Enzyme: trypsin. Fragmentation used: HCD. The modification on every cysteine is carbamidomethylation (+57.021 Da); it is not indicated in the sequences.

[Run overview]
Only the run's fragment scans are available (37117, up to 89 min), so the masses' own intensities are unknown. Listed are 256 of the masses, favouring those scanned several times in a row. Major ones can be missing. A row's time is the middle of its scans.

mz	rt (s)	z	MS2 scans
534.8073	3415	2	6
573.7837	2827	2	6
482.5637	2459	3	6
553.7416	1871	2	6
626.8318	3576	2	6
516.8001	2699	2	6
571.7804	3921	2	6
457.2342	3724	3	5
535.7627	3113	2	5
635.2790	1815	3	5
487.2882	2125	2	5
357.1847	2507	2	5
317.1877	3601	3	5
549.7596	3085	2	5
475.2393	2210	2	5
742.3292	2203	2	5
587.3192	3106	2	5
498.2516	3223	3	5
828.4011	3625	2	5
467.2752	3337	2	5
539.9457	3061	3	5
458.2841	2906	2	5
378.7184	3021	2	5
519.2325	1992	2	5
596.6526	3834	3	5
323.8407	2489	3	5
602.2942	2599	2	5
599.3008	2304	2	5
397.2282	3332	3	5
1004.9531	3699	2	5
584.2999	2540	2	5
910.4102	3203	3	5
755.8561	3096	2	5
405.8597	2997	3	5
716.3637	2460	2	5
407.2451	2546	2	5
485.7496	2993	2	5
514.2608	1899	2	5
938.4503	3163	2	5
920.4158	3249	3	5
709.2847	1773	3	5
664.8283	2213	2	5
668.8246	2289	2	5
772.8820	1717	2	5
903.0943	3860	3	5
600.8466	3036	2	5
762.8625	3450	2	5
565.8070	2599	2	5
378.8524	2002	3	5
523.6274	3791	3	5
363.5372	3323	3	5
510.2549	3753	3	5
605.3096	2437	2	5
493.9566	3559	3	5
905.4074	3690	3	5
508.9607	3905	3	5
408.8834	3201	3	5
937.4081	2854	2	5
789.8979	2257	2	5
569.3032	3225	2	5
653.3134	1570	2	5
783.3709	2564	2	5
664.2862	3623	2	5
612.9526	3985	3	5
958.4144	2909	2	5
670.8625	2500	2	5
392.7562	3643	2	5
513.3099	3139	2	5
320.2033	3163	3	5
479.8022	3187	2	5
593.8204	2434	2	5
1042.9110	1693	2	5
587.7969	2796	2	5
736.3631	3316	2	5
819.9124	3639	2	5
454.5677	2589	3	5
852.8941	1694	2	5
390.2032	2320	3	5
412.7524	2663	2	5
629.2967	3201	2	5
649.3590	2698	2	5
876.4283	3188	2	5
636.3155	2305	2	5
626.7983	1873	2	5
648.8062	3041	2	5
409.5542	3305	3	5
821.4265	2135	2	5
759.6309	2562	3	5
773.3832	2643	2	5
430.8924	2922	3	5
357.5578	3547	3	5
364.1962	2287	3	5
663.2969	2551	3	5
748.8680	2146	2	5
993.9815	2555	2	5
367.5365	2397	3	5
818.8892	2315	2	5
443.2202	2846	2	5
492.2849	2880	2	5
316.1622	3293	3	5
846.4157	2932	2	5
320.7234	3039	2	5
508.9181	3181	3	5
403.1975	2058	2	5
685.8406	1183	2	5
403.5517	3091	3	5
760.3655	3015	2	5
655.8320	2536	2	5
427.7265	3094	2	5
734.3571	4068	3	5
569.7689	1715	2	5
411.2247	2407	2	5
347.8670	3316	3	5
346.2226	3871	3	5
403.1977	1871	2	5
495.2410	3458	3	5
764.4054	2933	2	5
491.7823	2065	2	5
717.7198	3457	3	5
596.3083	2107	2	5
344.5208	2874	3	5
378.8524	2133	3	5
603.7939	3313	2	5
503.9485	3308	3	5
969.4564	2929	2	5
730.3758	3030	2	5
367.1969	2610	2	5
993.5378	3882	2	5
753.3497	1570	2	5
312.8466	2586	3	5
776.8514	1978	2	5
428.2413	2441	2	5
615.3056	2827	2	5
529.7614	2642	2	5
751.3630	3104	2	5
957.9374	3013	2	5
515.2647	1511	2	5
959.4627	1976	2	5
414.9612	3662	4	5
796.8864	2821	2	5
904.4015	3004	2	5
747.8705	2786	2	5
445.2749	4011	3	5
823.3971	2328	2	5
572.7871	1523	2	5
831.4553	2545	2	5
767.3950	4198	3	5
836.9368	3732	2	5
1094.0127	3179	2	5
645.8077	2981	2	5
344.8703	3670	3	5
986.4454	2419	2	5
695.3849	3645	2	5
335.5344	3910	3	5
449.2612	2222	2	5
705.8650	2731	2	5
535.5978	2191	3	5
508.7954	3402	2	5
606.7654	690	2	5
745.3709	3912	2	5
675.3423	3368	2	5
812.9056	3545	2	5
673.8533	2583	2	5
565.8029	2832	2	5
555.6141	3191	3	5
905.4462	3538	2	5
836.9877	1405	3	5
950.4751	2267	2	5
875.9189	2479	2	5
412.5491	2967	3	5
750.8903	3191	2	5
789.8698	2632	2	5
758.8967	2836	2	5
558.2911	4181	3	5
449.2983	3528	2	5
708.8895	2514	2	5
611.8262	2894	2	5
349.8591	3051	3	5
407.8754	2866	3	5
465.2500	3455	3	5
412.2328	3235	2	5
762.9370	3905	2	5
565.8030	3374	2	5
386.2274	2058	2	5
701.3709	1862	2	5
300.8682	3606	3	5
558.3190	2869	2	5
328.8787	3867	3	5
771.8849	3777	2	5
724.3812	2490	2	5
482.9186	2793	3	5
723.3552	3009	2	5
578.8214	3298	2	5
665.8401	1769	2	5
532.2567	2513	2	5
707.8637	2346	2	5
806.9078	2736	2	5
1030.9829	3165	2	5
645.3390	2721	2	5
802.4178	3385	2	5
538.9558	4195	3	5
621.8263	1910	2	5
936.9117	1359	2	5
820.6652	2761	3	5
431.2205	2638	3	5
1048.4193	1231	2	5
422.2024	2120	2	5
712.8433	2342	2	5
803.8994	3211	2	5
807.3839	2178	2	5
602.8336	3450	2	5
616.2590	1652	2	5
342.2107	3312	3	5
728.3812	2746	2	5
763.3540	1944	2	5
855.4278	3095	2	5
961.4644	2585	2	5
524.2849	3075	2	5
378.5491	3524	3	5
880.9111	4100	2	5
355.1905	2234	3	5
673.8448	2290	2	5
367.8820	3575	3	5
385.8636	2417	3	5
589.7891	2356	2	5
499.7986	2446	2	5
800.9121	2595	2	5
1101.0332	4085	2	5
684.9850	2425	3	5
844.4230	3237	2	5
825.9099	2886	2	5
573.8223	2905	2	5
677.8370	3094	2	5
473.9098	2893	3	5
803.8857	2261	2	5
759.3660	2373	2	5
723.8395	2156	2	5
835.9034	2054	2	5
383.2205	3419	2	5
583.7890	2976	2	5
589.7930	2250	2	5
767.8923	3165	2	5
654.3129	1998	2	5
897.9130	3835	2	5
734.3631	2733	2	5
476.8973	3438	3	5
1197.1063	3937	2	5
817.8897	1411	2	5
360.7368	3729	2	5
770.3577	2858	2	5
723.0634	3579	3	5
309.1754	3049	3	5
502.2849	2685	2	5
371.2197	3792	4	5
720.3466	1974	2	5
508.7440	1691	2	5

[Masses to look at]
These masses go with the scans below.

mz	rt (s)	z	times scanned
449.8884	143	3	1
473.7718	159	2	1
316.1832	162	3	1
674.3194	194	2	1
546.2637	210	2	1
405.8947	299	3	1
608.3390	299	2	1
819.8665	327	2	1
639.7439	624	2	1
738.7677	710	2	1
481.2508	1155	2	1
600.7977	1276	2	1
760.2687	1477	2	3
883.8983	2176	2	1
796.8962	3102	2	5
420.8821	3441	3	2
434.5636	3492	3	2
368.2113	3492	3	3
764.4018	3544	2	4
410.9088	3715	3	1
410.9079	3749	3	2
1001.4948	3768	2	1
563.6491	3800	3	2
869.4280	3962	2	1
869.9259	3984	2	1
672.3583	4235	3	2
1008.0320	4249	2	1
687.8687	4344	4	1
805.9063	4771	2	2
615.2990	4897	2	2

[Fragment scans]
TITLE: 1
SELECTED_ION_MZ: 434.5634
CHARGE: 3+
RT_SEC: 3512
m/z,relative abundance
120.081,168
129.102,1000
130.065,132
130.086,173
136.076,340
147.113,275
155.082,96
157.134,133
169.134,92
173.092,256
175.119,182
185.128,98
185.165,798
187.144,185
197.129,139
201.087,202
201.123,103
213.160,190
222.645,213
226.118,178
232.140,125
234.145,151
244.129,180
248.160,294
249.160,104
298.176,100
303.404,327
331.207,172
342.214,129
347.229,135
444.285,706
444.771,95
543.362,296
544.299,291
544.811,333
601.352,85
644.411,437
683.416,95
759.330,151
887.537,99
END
Peak annotations: 147.113 y1, 248.160 y2, 347.229 y3, 444.285 y4, 222.645 y4++, 201.087 b2, 759.330 b6, 129.102 y1-H2O, 130.086 y1-NH3, 173.092 a2, 298.176 int PVT
Suggested sequence: AEDKEWVPVTK
Posterior probability: 99%

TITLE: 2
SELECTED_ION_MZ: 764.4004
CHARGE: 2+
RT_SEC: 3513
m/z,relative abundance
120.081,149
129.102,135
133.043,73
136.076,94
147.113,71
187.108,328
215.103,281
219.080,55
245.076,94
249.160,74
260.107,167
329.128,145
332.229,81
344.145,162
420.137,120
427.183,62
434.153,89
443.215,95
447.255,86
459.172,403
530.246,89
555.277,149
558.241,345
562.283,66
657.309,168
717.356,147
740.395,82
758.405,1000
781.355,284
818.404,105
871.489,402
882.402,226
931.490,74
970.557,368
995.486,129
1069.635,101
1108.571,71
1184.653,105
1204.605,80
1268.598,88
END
Peak annotations: 147.113 y1, 332.229 y3, 447.255 y4, 562.283 y5, 758.405 y7, 871.489 y8, 970.557 y9, 1069.635 y10, 1184.653 y11, 215.103 b2, 344.145 b3, 459.172 b4, 558.241 b5, 657.309 b6, 129.102 y1-H2O, 740.395 y7-H2O, 187.108 a2, 530.246 a5, 245.076 int ED, 427.183 int PVDD, 443.215 int VEDV, 555.277 int PVDDK
Suggested sequence: DVEDVVIPVDDKGK
Posterior probability: 99%

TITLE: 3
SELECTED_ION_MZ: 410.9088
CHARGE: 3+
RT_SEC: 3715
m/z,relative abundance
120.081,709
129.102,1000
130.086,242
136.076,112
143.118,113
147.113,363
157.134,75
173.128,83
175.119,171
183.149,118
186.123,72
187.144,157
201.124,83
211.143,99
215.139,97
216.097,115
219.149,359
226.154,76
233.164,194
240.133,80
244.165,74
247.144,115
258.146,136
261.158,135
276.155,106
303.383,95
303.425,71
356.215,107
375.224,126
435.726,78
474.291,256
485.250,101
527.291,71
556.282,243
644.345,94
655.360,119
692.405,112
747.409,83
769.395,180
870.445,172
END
Peak annotations: 147.113 y1, 276.155 y2, 375.224 y3, 474.291 y4, 226.154 b2, 644.345 b6, 129.102 y1-H2O, 130.086 y1-NH3, 258.146 y2-H2O
Suggested sequence: KPLGM[+15.9949]TLVVEK
Posterior probability: 99%

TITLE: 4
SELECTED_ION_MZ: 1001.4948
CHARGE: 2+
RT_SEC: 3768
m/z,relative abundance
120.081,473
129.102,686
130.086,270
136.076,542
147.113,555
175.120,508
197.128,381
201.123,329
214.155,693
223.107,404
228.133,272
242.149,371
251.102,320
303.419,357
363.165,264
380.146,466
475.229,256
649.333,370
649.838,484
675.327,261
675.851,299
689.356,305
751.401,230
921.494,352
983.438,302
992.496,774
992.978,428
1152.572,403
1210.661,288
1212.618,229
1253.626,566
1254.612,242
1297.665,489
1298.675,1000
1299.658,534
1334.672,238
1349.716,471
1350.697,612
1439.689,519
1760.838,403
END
Peak annotations: 147.113 y1, 751.401 y6, 921.494 y8, 1152.572 y10, 1253.626 y11, 1439.689 y13, 1760.838 y16, 242.149 b2, 129.102 y1-H2O, 130.086 y1-NH3, 214.155 a2, 992.496 precursor-H2O++, 992.978 precursor-NH3++, 363.165 int QYA, 120.081 F immonium, 136.076 Y immonium
Suggested sequence: QISSFGETCAGLEQYAIK
Posterior probability: 90%

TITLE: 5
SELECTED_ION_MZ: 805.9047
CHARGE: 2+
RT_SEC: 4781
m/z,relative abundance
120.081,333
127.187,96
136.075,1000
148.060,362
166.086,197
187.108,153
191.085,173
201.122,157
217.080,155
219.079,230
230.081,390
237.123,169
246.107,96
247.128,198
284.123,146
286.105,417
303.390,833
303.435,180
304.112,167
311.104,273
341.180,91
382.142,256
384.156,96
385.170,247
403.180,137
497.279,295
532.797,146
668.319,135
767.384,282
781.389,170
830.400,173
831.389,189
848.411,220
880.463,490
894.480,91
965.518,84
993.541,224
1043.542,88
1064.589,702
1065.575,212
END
Peak annotations: 166.086 y1, 237.123 y2, 384.156 y3, 767.384 b8, 880.463 b9, 993.541 b10, 1064.589 b11, 382.142 int AYM[+15.9949], 120.081 F immonium, 136.075 Y immonium
Suggested sequence: VPAAGWGQILAYM[+15.9949]AF
Posterior probability: 99%

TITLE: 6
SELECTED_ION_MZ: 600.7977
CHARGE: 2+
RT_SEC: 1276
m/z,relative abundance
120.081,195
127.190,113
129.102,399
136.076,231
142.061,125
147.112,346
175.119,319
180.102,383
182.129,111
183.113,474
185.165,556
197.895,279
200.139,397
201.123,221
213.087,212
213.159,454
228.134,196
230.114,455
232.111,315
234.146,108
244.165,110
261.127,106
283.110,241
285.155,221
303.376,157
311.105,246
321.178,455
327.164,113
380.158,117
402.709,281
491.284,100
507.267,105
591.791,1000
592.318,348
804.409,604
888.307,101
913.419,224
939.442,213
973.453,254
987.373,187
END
Peak annotations: -
Suggested sequence: unidentified

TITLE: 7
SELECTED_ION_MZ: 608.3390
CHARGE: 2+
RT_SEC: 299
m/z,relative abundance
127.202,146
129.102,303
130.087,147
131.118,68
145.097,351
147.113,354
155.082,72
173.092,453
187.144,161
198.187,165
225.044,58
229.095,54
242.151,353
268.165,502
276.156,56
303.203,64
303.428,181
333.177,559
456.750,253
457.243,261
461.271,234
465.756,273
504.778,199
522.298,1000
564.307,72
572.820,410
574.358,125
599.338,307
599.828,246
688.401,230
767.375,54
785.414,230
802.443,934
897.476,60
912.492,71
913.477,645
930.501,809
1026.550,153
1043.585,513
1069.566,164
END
Peak annotations: 147.113 y1, 276.156 y2, 333.177 y3, 461.271 y4, 574.358 y5, 688.401 y6, 802.443 y7, 930.501 y8, 465.756 y8++, 1043.585 y9, 522.298 y9++, 572.820 y10++, 173.092 b2, 1069.566 b10, 129.102 y1-H2O, 130.087 y1-NH3, 785.414 y7-NH3, 912.492 y8-H2O, 913.477 y8-NH3, 456.750 y8-H2O++, 457.243 y8-NH3++, 1026.550 y9-NH3, 564.307 y10-NH3++, 155.082 b2-H2O, 268.165 b3-H2O, 145.097 a2, 599.338 precursor-H2O++, 599.828 precursor-NH3++, 229.095 int NN, 242.151 int LQ
Suggested sequence: ATLQNNLKGEK
Posterior probability: 99%

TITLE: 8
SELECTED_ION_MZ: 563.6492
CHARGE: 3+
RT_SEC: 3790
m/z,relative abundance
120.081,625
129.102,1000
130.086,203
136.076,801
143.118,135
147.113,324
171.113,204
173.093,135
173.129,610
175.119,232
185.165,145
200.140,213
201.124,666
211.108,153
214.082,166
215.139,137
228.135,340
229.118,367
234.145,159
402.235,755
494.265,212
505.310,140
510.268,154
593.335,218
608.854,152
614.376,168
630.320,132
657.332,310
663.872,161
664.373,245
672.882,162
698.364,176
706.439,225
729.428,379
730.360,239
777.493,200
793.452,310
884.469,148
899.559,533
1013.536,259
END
Peak annotations: 147.113 y1, 234.145 y2, 402.235 y4, 608.854 y11++, 672.882 y12++, 129.102 y1-H2O, 130.086 y1-NH3, 663.872 y12-H2O++, 664.373 y12-NH3++, 214.082 b3-H2O
Suggested sequence: GSSIQIM[+15.9949]KVDVIPASK
Posterior probability: 90%

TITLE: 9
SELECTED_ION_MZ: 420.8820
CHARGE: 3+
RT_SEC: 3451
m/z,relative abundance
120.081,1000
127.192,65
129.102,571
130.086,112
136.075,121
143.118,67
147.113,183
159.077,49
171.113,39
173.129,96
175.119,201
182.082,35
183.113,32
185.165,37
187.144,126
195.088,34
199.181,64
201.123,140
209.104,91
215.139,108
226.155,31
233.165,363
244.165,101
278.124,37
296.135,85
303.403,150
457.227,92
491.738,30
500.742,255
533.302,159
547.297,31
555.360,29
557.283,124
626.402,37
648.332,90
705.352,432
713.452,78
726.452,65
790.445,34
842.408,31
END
Peak annotations: 175.119 y1, 533.302 y5, 648.332 y6, 705.352 y7, 842.408 y8, 457.227 y9++, 500.742 y10++, 557.283 y11++, 491.738 y10-H2O++, 233.165 a2, 159.077 int SA, 173.129 int IS-CO, 183.113 int IS-H2O, 187.144 int LT-CO, 195.088 int HG, 201.123 int IS, 209.104 int AH, 215.139 int LT, 278.124 int SAH-H2O, 296.135 int SAH, 120.081 F immonium
Suggested sequence: FISAHGDGSLTR
Posterior probability: 99%

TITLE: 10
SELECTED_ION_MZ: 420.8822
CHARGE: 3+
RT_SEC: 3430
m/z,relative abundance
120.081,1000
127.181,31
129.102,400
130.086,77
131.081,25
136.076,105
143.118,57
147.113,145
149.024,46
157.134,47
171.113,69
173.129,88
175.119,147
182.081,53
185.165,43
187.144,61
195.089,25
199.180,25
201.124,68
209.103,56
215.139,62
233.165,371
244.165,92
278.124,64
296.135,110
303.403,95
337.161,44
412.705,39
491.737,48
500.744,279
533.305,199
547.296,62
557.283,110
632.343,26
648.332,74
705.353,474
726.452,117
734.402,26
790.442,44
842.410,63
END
Same precursor as scan 9 and at about the same time. Recurring here: that scan's y1, y5, y6, y7, y8, y10++ and y11++.
Peak annotations: 175.119 y1, 533.305 y5, 648.332 y6, 705.353 y7, 842.410 y8, 500.744 y10++, 557.283 y11++, 412.705 y8-H2O++, 491.737 y10-H2O++, 233.165 a2, 173.129 int IS-CO, 187.144 int LT-CO, 195.089 int HG, 201.124 int IS, 209.103 int AH, 215.139 int LT, 278.124 int SAH-H2O, 296.135 int SAH, 120.081 F immonium
Suggested sequence: FISAHGDGSLTR
Posterior probability: 99%

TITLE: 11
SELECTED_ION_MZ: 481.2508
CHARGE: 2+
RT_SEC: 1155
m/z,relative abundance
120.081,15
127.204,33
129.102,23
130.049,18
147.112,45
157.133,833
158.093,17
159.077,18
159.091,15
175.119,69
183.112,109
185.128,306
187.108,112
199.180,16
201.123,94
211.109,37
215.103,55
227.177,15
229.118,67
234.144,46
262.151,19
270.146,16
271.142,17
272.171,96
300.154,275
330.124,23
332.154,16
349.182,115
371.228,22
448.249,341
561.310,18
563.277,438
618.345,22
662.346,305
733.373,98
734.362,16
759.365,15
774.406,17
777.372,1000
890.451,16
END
Peak annotations: 175.119 y1, 262.151 y2, 349.182 y3, 448.249 y4, 563.277 y5, 662.346 y6, 777.372 y7, 890.451 y8, 185.128 b2, 300.154 b3, 158.093 y1-NH3, 332.154 y3-NH3, 759.365 y7-H2O, 157.133 a2, 187.108 int VS, 201.123 int LD-CO, 215.103 int DV, 229.118 int LD
Suggested sequence: ALDVDVSSR
Posterior probability: 99%

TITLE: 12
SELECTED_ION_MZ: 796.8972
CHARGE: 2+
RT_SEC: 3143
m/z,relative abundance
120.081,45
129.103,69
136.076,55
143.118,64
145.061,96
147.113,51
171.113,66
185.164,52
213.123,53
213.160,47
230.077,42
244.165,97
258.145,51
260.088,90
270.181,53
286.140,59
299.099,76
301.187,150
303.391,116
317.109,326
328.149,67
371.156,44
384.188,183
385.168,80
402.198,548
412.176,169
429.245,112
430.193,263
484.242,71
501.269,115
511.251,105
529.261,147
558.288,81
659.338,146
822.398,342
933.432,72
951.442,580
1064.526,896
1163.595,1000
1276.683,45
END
Peak annotations: 147.113 y1, 244.165 y2, 301.187 y3, 429.245 y4, 558.288 y5, 659.338 y6, 822.398 y7, 951.442 y8, 1064.526 y9, 1163.595 y10, 1276.683 y11, 145.061 b2, 260.088 b3, 317.109 b4, 430.193 b5, 529.261 b6, 129.103 y1-H2O, 933.432 y8-H2O, 299.099 b4-H2O, 511.251 b6-H2O, 402.198 a5, 501.269 a6, 143.118 int GI-CO, 171.113 int GI, 185.164 int IV-CO, 213.160 int IV, 230.077 int GDG, 270.181 int GIV, 286.140 int DGI, 136.076 Y immonium
Suggested sequence: SGDGIVIEYTEQGPK
Posterior probability: 99%

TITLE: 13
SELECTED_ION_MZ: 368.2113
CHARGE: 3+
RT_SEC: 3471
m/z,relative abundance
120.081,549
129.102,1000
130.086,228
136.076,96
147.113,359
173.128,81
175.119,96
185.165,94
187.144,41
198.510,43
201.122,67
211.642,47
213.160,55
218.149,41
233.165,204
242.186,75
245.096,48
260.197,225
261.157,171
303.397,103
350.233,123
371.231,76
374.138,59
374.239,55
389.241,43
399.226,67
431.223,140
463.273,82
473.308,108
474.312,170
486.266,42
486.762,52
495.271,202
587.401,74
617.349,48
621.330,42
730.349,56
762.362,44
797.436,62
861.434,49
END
Peak annotations: 147.113 y1, 260.197 y2, 389.241 y3, 617.349 y5, 861.434 y7, 431.223 y7++, 495.271 y8++, 242.186 b2, 129.102 y1-H2O, 130.086 y1-NH3, 371.231 y3-H2O, 797.436 y7-CH4SO, 399.226 y7-CH4SO++, 463.273 y8-CH4SO++, 486.762 y8-NH3++, 374.138 int PM[+15.9949]E
Suggested sequence: LKPM[+15.9949]EVELK
Posterior probability: 99%

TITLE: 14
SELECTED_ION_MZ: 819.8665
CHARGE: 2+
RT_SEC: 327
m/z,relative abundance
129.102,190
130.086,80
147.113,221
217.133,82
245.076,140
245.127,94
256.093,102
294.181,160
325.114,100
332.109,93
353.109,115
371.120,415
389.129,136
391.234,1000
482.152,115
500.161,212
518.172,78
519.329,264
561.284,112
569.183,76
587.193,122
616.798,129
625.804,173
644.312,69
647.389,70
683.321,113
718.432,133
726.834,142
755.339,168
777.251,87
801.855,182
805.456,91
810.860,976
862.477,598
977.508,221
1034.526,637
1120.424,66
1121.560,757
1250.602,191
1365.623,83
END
Peak annotations: 147.113 y1, 294.181 y2, 391.234 y3, 519.329 y4, 647.389 y5, 718.432 y6, 805.456 y7, 862.477 y8, 977.508 y9, 1034.526 y10, 1121.560 y11, 561.284 y11++, 1250.602 y12, 625.804 y12++, 1365.623 y13, 683.321 y13++, 726.834 y14++, 755.339 y15++, 389.129 b4, 518.172 b5, 777.251 b8, 129.102 y1-H2O, 130.086 y1-NH3, 616.798 y12-H2O++, 256.093 b3-H2O, 371.120 b4-H2O, 500.161 b5-H2O, 587.193 b6-H2O, 810.860 precursor-H2O++, 217.133 int PF-CO, 245.076 int DE, 245.127 int PF, 332.109 int SDE
Suggested sequence: EGSDESGDGSAQKPFK
Posterior probability: 99%

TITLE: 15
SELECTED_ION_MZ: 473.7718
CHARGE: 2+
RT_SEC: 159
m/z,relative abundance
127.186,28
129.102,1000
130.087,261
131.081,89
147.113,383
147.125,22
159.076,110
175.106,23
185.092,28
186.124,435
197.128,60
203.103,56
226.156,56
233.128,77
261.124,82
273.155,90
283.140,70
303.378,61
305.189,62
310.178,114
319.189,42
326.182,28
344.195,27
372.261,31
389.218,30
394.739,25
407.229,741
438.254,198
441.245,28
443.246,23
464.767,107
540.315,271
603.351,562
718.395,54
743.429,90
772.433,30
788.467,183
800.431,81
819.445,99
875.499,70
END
Peak annotations: 147.113 y1, 310.178 y2, 407.229 y3, 603.351 y5, 788.467 y7, 394.739 y7++, 875.499 y8, 438.254 y8++, 159.076 b2, 344.195 b4, 441.245 b5, 540.315 b6, 319.189 b7++, 800.431 b8, 129.102 y1-H2O, 130.087 y1-NH3, 389.218 y3-H2O, 326.182 b4-H2O, 131.081 a2, 772.433 a8, 464.767 precursor-H2O++, 186.124 int GK, 197.128 int PV, 226.156 int KP, 233.128 int PY-CO, 261.124 int PY, 273.155 int SGK
Suggested sequence: ASGKPVPYK
Posterior probability: 99%

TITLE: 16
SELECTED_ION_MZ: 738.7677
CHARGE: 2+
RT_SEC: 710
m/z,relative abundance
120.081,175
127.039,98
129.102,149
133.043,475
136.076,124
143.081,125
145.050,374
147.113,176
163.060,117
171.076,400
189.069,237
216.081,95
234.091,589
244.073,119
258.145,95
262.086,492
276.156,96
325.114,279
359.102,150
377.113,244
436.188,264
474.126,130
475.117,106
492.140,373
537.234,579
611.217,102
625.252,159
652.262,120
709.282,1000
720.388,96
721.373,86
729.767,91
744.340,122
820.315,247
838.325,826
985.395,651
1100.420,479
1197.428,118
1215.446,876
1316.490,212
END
Peak annotations: 147.113 y1, 276.156 y2, 436.188 y3, 537.234 y4, 652.262 y5, 709.282 y6, 838.325 y7, 985.395 y8, 1100.420 y9, 1215.446 y10, 1316.490 y11, 262.086 b2, 377.113 b3, 492.140 b4, 129.102 y1-H2O, 258.145 y2-H2O, 820.315 y7-H2O, 1197.428 y10-H2O, 244.073 b2-H2O, 359.102 b3-H2O, 474.126 b4-H2O, 133.043 a1, 234.091 a2, 729.767 precursor-H2O++, 120.081 F immonium
Suggested sequence: CTDDFEGDTCEK
Posterior probability: 99%

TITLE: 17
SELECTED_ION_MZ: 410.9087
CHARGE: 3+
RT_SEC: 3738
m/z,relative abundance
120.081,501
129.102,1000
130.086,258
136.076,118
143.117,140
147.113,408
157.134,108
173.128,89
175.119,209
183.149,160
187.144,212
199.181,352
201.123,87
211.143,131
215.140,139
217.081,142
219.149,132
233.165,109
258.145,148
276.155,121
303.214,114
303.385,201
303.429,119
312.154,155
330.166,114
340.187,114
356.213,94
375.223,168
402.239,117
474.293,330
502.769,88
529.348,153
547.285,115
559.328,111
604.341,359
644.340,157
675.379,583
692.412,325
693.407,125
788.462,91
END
Same precursor as scan 3 and at about the same time. Shared peaks include that scan's b6, y1, y2, y3 and y4.
Peak annotations: 147.113 y1, 276.155 y2, 375.223 y3, 474.293 y4, 644.340 b6, 129.102 y1-H2O, 130.086 y1-NH3, 258.145 y2-H2O
Suggested sequence: KPLGM[+15.9949]TLVVEK
Posterior probability: 99%

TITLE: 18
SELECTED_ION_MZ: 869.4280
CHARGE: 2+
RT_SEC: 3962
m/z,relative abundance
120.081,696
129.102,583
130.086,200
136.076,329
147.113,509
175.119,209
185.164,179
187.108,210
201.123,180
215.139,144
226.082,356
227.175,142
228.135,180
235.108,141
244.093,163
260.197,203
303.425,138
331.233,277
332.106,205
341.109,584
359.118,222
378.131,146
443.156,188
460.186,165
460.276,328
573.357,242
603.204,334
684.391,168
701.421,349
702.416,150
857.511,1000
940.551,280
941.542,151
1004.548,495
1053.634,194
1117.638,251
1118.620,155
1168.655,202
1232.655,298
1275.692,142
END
Peak annotations: 147.113 y1, 260.197 y2, 331.233 y3, 460.276 y4, 573.357 y5, 701.421 y6, 857.511 y8, 1004.548 y9, 1117.638 y10, 1232.655 y11, 244.093 b2, 359.118 b3, 129.102 y1-H2O, 130.086 y1-NH3, 684.391 y6-NH3, 940.551 y9-CH4SO, 1053.634 y10-CH4SO, 1168.655 y11-CH4SO, 226.082 b2-H2O, 341.109 b3-H2O, 603.204 b5-H2O, 228.135 int VQ, 378.131 int DFD, 120.081 F immonium
Suggested sequence: ENDFDLM[+15.9949]GVQIEALK
Posterior probability: 90%

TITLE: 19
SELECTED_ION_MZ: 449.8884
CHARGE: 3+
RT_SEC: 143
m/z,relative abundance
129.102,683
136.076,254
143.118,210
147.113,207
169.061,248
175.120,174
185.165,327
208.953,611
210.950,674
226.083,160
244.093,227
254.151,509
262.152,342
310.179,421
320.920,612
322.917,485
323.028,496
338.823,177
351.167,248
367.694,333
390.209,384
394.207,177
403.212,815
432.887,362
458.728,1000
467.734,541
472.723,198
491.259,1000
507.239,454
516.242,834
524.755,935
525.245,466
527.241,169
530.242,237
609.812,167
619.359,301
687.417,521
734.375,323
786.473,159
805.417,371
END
Peak annotations: 175.120 y1, 262.152 y2, 390.209 y3, 491.259 y4, 619.359 y5, 310.179 y5++, 734.375 y6, 367.694 y6++, 805.417 y7, 403.212 y7++, 467.734 y8++, 524.755 y9++, 609.812 y11++, 394.207 y7-H2O++, 458.728 y8-H2O++, 516.242 y9-NH3++, 169.061 b2-H2O, 226.083 int NE-H2O, 244.093 int NE
Suggested sequence: EGINEADKTQSR
Posterior probability: 99%

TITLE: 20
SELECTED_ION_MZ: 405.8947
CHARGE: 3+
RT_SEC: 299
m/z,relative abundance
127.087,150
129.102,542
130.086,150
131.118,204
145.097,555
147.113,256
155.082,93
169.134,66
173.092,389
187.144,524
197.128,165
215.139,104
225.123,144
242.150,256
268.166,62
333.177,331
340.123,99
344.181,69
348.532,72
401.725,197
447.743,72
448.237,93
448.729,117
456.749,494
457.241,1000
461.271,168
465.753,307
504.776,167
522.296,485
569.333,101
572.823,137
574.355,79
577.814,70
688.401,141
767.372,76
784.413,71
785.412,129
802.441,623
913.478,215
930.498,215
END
The same neutral mass as scan 7, at another charge and at about the same time. Recurring here: scan 7's y4, y5, y6, y7, y8, y8++, y9++ and y10++.
Peak annotations: 147.113 y1, 333.177 y3, 461.271 y4, 574.355 y5, 688.401 y6, 802.441 y7, 401.725 y7++, 930.498 y8, 465.753 y8++, 522.296 y9++, 348.532 y9+++, 572.823 y10++, 173.092 b2, 129.102 y1-H2O, 130.086 y1-NH3, 785.412 y7-NH3, 913.478 y8-NH3, 456.749 y8-H2O++, 457.241 y8-NH3++, 155.082 b2-H2O, 268.166 b3-H2O, 145.097 a2, 187.144 int TL-CO, 197.128 int TL-H2O, 215.139 int TL, 242.150 int LQ
Suggested sequence: ATLQNNLKGEK
Posterior probability: 99%

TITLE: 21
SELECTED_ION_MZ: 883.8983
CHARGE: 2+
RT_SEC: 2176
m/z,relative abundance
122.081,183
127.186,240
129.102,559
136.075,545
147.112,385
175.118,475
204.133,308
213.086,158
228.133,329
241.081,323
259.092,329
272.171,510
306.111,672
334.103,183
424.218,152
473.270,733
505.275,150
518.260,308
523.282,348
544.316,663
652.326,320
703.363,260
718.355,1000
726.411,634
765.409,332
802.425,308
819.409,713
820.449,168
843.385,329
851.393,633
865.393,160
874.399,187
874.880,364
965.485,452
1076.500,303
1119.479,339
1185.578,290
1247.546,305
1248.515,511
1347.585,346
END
Peak annotations: 147.112 y1, 718.355 y6, 1119.479 y11, 1248.515 y12, 1347.585 y13, 306.111 b3, 518.260 b5, 129.102 y1-H2O, 851.393 precursor-CH4SO++, 874.880 precursor-NH3++
Suggested sequence: TGM[+15.9949]IVEGGDGDPGCEKK via the M+1 peak
Posterior probability: 90%

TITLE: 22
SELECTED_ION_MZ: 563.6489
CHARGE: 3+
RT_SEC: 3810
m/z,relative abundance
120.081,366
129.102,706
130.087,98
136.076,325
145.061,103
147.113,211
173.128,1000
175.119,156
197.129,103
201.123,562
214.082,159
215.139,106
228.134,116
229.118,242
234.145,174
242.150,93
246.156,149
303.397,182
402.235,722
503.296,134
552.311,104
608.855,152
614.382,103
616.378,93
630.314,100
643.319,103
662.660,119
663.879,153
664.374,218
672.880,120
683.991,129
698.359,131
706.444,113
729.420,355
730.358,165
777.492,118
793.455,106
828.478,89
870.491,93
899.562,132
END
Same precursor as scan 8 and at about the same time. Shared peaks include that scan's y1, y2, y4, y11++ and y12++.
Peak annotations: 147.113 y1, 234.145 y2, 402.235 y4, 614.382 y6, 729.420 y7, 828.478 y8, 552.311 y10++, 608.855 y11++, 672.880 y12++, 145.061 b2, 129.102 y1-H2O, 130.087 y1-NH3, 663.879 y12-H2O++, 664.374 y12-NH3++, 214.082 b3-H2O
Suggested sequence: GSSIQIM[+15.9949]KVDVIPASK
Posterior probability: 99%

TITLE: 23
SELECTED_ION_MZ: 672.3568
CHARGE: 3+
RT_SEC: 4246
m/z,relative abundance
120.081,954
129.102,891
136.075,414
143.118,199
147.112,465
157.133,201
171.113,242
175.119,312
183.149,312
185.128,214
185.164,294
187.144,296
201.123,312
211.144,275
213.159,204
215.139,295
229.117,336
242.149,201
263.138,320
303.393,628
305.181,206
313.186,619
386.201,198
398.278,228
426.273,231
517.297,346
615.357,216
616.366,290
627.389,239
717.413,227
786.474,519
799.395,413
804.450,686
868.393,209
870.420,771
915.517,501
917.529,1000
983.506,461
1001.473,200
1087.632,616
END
Peak annotations: 147.112 y1, 517.297 y4, 616.366 y5, 786.474 y7, 915.517 y8, 171.113 b2, 1001.473 b10, 129.102 y1-H2O, 386.201 y3-H2O, 143.118 a2
Suggested sequence: LGGTVDDTELVEGLVLEQK
Posterior probability: 90%

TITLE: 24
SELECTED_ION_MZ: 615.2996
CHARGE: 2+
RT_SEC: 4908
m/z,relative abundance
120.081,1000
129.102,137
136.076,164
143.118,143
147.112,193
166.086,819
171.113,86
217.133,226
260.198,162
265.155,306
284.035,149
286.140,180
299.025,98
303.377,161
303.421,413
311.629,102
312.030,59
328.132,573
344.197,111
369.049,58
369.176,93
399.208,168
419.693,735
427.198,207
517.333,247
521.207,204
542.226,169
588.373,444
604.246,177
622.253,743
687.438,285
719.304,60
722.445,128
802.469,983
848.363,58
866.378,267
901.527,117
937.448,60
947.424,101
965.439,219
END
Peak annotations: 166.086 y1, 265.155 y2, 622.253 b5, 719.304 b6, 866.378 b7, 965.439 b8, 604.246 b5-H2O, 848.363 b7-H2O, 947.424 b8-H2O, 171.113 a2, 937.448 a8, 344.197 int PFV, 521.207 int PEFM[+15.9949], 120.081 F immonium
Suggested sequence: TPEFM[+15.9949]PFVVF
Posterior probability: 98%

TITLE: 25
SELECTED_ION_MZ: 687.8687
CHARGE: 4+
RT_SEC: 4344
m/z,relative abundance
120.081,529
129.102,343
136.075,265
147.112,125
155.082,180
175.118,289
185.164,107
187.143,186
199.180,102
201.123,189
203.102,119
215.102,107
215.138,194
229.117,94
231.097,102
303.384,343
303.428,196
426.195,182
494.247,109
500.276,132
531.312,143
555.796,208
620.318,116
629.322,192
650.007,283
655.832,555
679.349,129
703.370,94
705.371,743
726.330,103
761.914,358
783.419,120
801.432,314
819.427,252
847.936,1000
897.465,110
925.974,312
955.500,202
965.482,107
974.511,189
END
Peak annotations: 175.118 y1, 500.276 y4, 629.322 y5, 555.796 y9++, 620.318 y10++, 655.832 y11++, 705.371 y12++, 761.914 y13++, 819.427 y14++, 847.936 y15++, 897.465 y16++, 925.974 y17++, 974.511 y18++, 650.007 y18+++, 231.097 b2, 801.432 b7, 955.500 b9, 726.330 y6-H2O, 783.419 b7-H2O, 203.102 a2, 155.082 int PG, 187.143 int TL-CO, 201.123 int VT, 215.138 int TL, 229.117 int DI, 426.195 int PGVGD
Suggested sequence: TEEKVTLPGVGDIVAELRPDELPDR
Posterior probability: 99%

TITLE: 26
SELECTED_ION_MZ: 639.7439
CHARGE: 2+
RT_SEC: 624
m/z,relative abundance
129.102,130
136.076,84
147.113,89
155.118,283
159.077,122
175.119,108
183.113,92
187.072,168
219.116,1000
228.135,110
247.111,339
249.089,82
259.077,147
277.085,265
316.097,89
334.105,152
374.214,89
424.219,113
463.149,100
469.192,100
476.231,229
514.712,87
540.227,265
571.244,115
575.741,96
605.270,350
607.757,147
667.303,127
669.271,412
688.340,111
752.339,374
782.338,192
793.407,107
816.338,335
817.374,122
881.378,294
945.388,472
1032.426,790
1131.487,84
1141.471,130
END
Peak annotations: 175.119 y1, 469.192 y3, 540.227 y4, 669.271 y5, 816.338 y6, 945.388 y7, 187.072 b2, 334.105 b3, 463.149 b4, 316.097 b3-H2O, 159.077 a2
Suggested sequence: GEM[+15.9949]EFEAMM[+31.9898]R
Posterior probability: 45%
Alternatives: GEM[+15.9949]EFEAM[+31.9898]MR 40%
The peaks do not settle the modification site.

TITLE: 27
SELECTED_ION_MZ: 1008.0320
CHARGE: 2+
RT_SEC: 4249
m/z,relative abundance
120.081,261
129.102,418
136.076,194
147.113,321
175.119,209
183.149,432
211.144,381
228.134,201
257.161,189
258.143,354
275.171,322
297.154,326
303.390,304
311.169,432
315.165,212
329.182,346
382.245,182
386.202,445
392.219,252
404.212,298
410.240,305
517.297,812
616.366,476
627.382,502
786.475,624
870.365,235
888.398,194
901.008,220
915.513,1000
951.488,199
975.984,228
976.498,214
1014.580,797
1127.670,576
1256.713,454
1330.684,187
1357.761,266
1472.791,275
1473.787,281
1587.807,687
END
Same neutral mass as scan 23, in a different charge state and at about the same time. Shared peaks include that scan's y1, y4, y5, y7 and y8.
Peak annotations: 147.113 y1, 275.171 y2, 404.212 y3, 517.297 y4, 616.366 y5, 786.475 y7, 915.513 y8, 1014.580 y9, 1127.670 y10, 1256.713 y11, 1357.761 y12, 1472.791 y13, 1587.807 y14, 951.488 y18++, 228.134 b3, 329.182 b4, 888.398 b9, 129.102 y1-H2O, 257.161 y2-H2O, 258.143 y2-NH3, 386.202 y3-H2O, 311.169 b4-H2O, 410.240 b5-H2O, 315.165 int GGTV, 1473.787 y13 iso1
Suggested sequence: LGGTVDDTELVEGLVLEQK
Posterior probability: 99%

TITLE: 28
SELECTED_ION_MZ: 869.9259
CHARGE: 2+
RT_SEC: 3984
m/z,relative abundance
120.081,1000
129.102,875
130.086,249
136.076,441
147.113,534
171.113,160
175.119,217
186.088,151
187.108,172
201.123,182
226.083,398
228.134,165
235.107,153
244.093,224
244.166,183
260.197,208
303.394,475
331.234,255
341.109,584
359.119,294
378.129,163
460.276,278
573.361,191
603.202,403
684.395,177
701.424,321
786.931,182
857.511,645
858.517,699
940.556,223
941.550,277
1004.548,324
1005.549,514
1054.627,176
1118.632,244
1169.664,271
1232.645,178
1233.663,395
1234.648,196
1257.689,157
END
Peak annotations: 147.113 y1, 260.197 y2, 331.234 y3, 460.276 y4, 573.361 y5, 701.424 y6, 857.511 y8, 1004.548 y9, 1232.645 y11, 244.093 b2, 359.119 b3, 129.102 y1-H2O, 130.086 y1-NH3, 684.395 y6-NH3, 226.083 b2-H2O, 341.109 b3-H2O, 603.202 b5-H2O, 228.134 int VQ, 378.129 int DFD, 120.081 F immonium, 858.517 y8 iso1, 1005.549 y9 iso1
Suggested sequence: ENDFDLM[+15.9949]GVQIEALK via the M+1 peak
Posterior probability: 99%

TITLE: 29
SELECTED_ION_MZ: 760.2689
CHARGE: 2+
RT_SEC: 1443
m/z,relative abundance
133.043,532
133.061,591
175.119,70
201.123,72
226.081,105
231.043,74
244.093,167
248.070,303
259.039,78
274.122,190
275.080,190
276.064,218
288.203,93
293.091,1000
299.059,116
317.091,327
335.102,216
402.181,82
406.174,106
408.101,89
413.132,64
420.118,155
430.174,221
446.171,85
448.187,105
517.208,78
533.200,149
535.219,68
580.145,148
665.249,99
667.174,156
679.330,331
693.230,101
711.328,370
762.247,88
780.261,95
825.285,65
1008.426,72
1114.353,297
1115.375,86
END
Peak annotations: 133.061 y1, 293.091 y2, 406.174 y3, 665.249 y6, 825.285 y7, 248.070 b2, 335.102 b3, 448.187 b4, 535.219 b5, 1114.353 b10, 275.080 y2-H2O, 276.064 y2-NH3, 317.091 b3-H2O, 430.174 b4-H2O, 517.208 b5-H2O, 201.123 int SL, 274.122 int LC, 408.101 int SCC, 420.118 int CSGD, 446.171 int GDLC, 133.043 C(cam) immonium
Suggested sequence: SCSLSCCSGDLCN
Posterior probability: 99%

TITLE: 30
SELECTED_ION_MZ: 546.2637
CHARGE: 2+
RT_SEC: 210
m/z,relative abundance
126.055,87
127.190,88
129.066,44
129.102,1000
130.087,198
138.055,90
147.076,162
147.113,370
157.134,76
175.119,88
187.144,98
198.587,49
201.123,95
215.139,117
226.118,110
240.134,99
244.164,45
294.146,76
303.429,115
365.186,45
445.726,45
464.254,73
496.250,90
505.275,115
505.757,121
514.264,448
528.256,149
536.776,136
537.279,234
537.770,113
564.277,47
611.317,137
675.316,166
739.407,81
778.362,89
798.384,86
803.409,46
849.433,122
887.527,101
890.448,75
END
Peak annotations: 147.113 y1, 294.146 y2, 365.186 y3, 528.256 y4, 675.316 y5, 803.409 y6, 564.277 b5, 798.384 b7, 129.102 y1-H2O, 130.087 y1-NH3, 464.254 y4-CH4SO, 611.317 y5-CH4SO, 147.076 a2, 514.264 precursor-CH4SO++
Suggested sequence: SSNKFYAM[+15.9949]K
Posterior probability: 98%

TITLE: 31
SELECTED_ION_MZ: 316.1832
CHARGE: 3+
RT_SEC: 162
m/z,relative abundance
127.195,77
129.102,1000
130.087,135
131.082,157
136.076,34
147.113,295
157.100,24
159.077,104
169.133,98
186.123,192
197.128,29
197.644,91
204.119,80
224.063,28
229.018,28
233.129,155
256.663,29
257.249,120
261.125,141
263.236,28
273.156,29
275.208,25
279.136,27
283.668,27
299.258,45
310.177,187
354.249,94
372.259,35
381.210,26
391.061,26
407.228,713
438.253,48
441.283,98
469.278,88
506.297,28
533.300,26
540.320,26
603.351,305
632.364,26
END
Same neutral mass as scan 15, in a different charge state and at about the same time. The peaks in common include scan 15's b2, b6, y1, y2, y3, y5 and y8++.
Peak annotations: 147.113 y1, 310.177 y2, 407.228 y3, 204.119 y3++, 506.297 y4, 603.351 y5, 438.253 y8++, 159.077 b2, 540.320 b6, 129.102 y1-H2O, 130.087 y1-NH3, 131.082 a2, 169.133 int PV-CO, 186.123 int GK, 197.128 int PV, 233.129 int PY-CO, 261.125 int PY, 273.156 int SGK, 136.076 Y immonium
Suggested sequence: ASGKPVPYK
Posterior probability: 99%

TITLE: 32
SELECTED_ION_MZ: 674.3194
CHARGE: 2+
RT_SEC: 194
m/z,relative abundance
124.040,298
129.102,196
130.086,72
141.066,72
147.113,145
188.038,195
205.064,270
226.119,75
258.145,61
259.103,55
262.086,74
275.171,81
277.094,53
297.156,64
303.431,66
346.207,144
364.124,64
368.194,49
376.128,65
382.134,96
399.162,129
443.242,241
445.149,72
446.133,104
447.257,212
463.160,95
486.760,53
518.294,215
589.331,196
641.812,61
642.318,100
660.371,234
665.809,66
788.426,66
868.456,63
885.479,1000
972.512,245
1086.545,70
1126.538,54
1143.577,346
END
Peak annotations: 147.113 y1, 275.171 y2, 346.207 y3, 447.257 y4, 518.294 y5, 589.331 y6, 660.371 y7, 788.426 y8, 885.479 y9, 443.242 y9++, 972.512 y10, 486.760 y10++, 1086.545 y11, 1143.577 y12, 205.064 b2, 262.086 b3, 376.128 b4, 463.160 b5, 129.102 y1-H2O, 130.086 y1-NH3, 258.145 y2-NH3, 868.456 y9-NH3, 141.066 b2-CH4SO, 399.162 b5-CH4SO, 445.149 b5-H2O, 446.133 b5-NH3, 642.318 precursor-CH4SO++, 665.809 precursor-NH3++, 226.119 int PQ, 259.103 int GNS, 297.156 int PQA, 368.194 int PQAA
Suggested sequence: GM[+15.9949]GNSPQAAATAQK
Posterior probability: 99%

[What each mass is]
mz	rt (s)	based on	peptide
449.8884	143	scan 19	EGINEADKTQSR
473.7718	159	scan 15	ASGKPVPYK
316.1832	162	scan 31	ASGKPVPYK
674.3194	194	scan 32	GM[+15.9949]GNSPQAAATAQK
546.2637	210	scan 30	SSNKFYAM[+15.9949]K
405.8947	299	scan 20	ATLQNNLKGEK
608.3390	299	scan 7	ATLQNNLKGEK
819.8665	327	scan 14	EGSDESGDGSAQKPFK
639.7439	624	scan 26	GEM[+15.9949]EFEAMM[+31.9898]R (site uncertain)
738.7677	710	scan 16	CTDDFEGDTCEK
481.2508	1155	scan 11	ALDVDVSSR
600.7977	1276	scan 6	unknown
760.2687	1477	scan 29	SCSLSCCSGDLCN
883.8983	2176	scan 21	TGM[+15.9949]IVEGGDGDPGCEKK via the M+1 peak
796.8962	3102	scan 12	SGDGIVIEYTEQGPK
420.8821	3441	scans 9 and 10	FISAHGDGSLTR
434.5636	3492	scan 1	AEDKEWVPVTK
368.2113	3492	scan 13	LKPM[+15.9949]EVELK
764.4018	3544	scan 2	DVEDVVIPVDDKGK
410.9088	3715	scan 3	KPLGM[+15.9949]TLVVEK
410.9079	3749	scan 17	KPLGM[+15.9949]TLVVEK
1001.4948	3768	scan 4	QISSFGETCAGLEQYAIK
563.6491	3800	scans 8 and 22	GSSIQIM[+15.9949]KVDVIPASK
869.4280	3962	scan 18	ENDFDLM[+15.9949]GVQIEALK
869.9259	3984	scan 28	ENDFDLM[+15.9949]GVQIEALK via the M+1 peak
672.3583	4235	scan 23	LGGTVDDTELVEGLVLEQK
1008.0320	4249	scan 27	LGGTVDDTELVEGLVLEQK
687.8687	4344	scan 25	TEEKVTLPGVGDIVAELRPDELPDR
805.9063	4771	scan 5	VPAAGWGQILAYM[+15.9949]AF
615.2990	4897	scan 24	TPEFM[+15.9949]PFVVF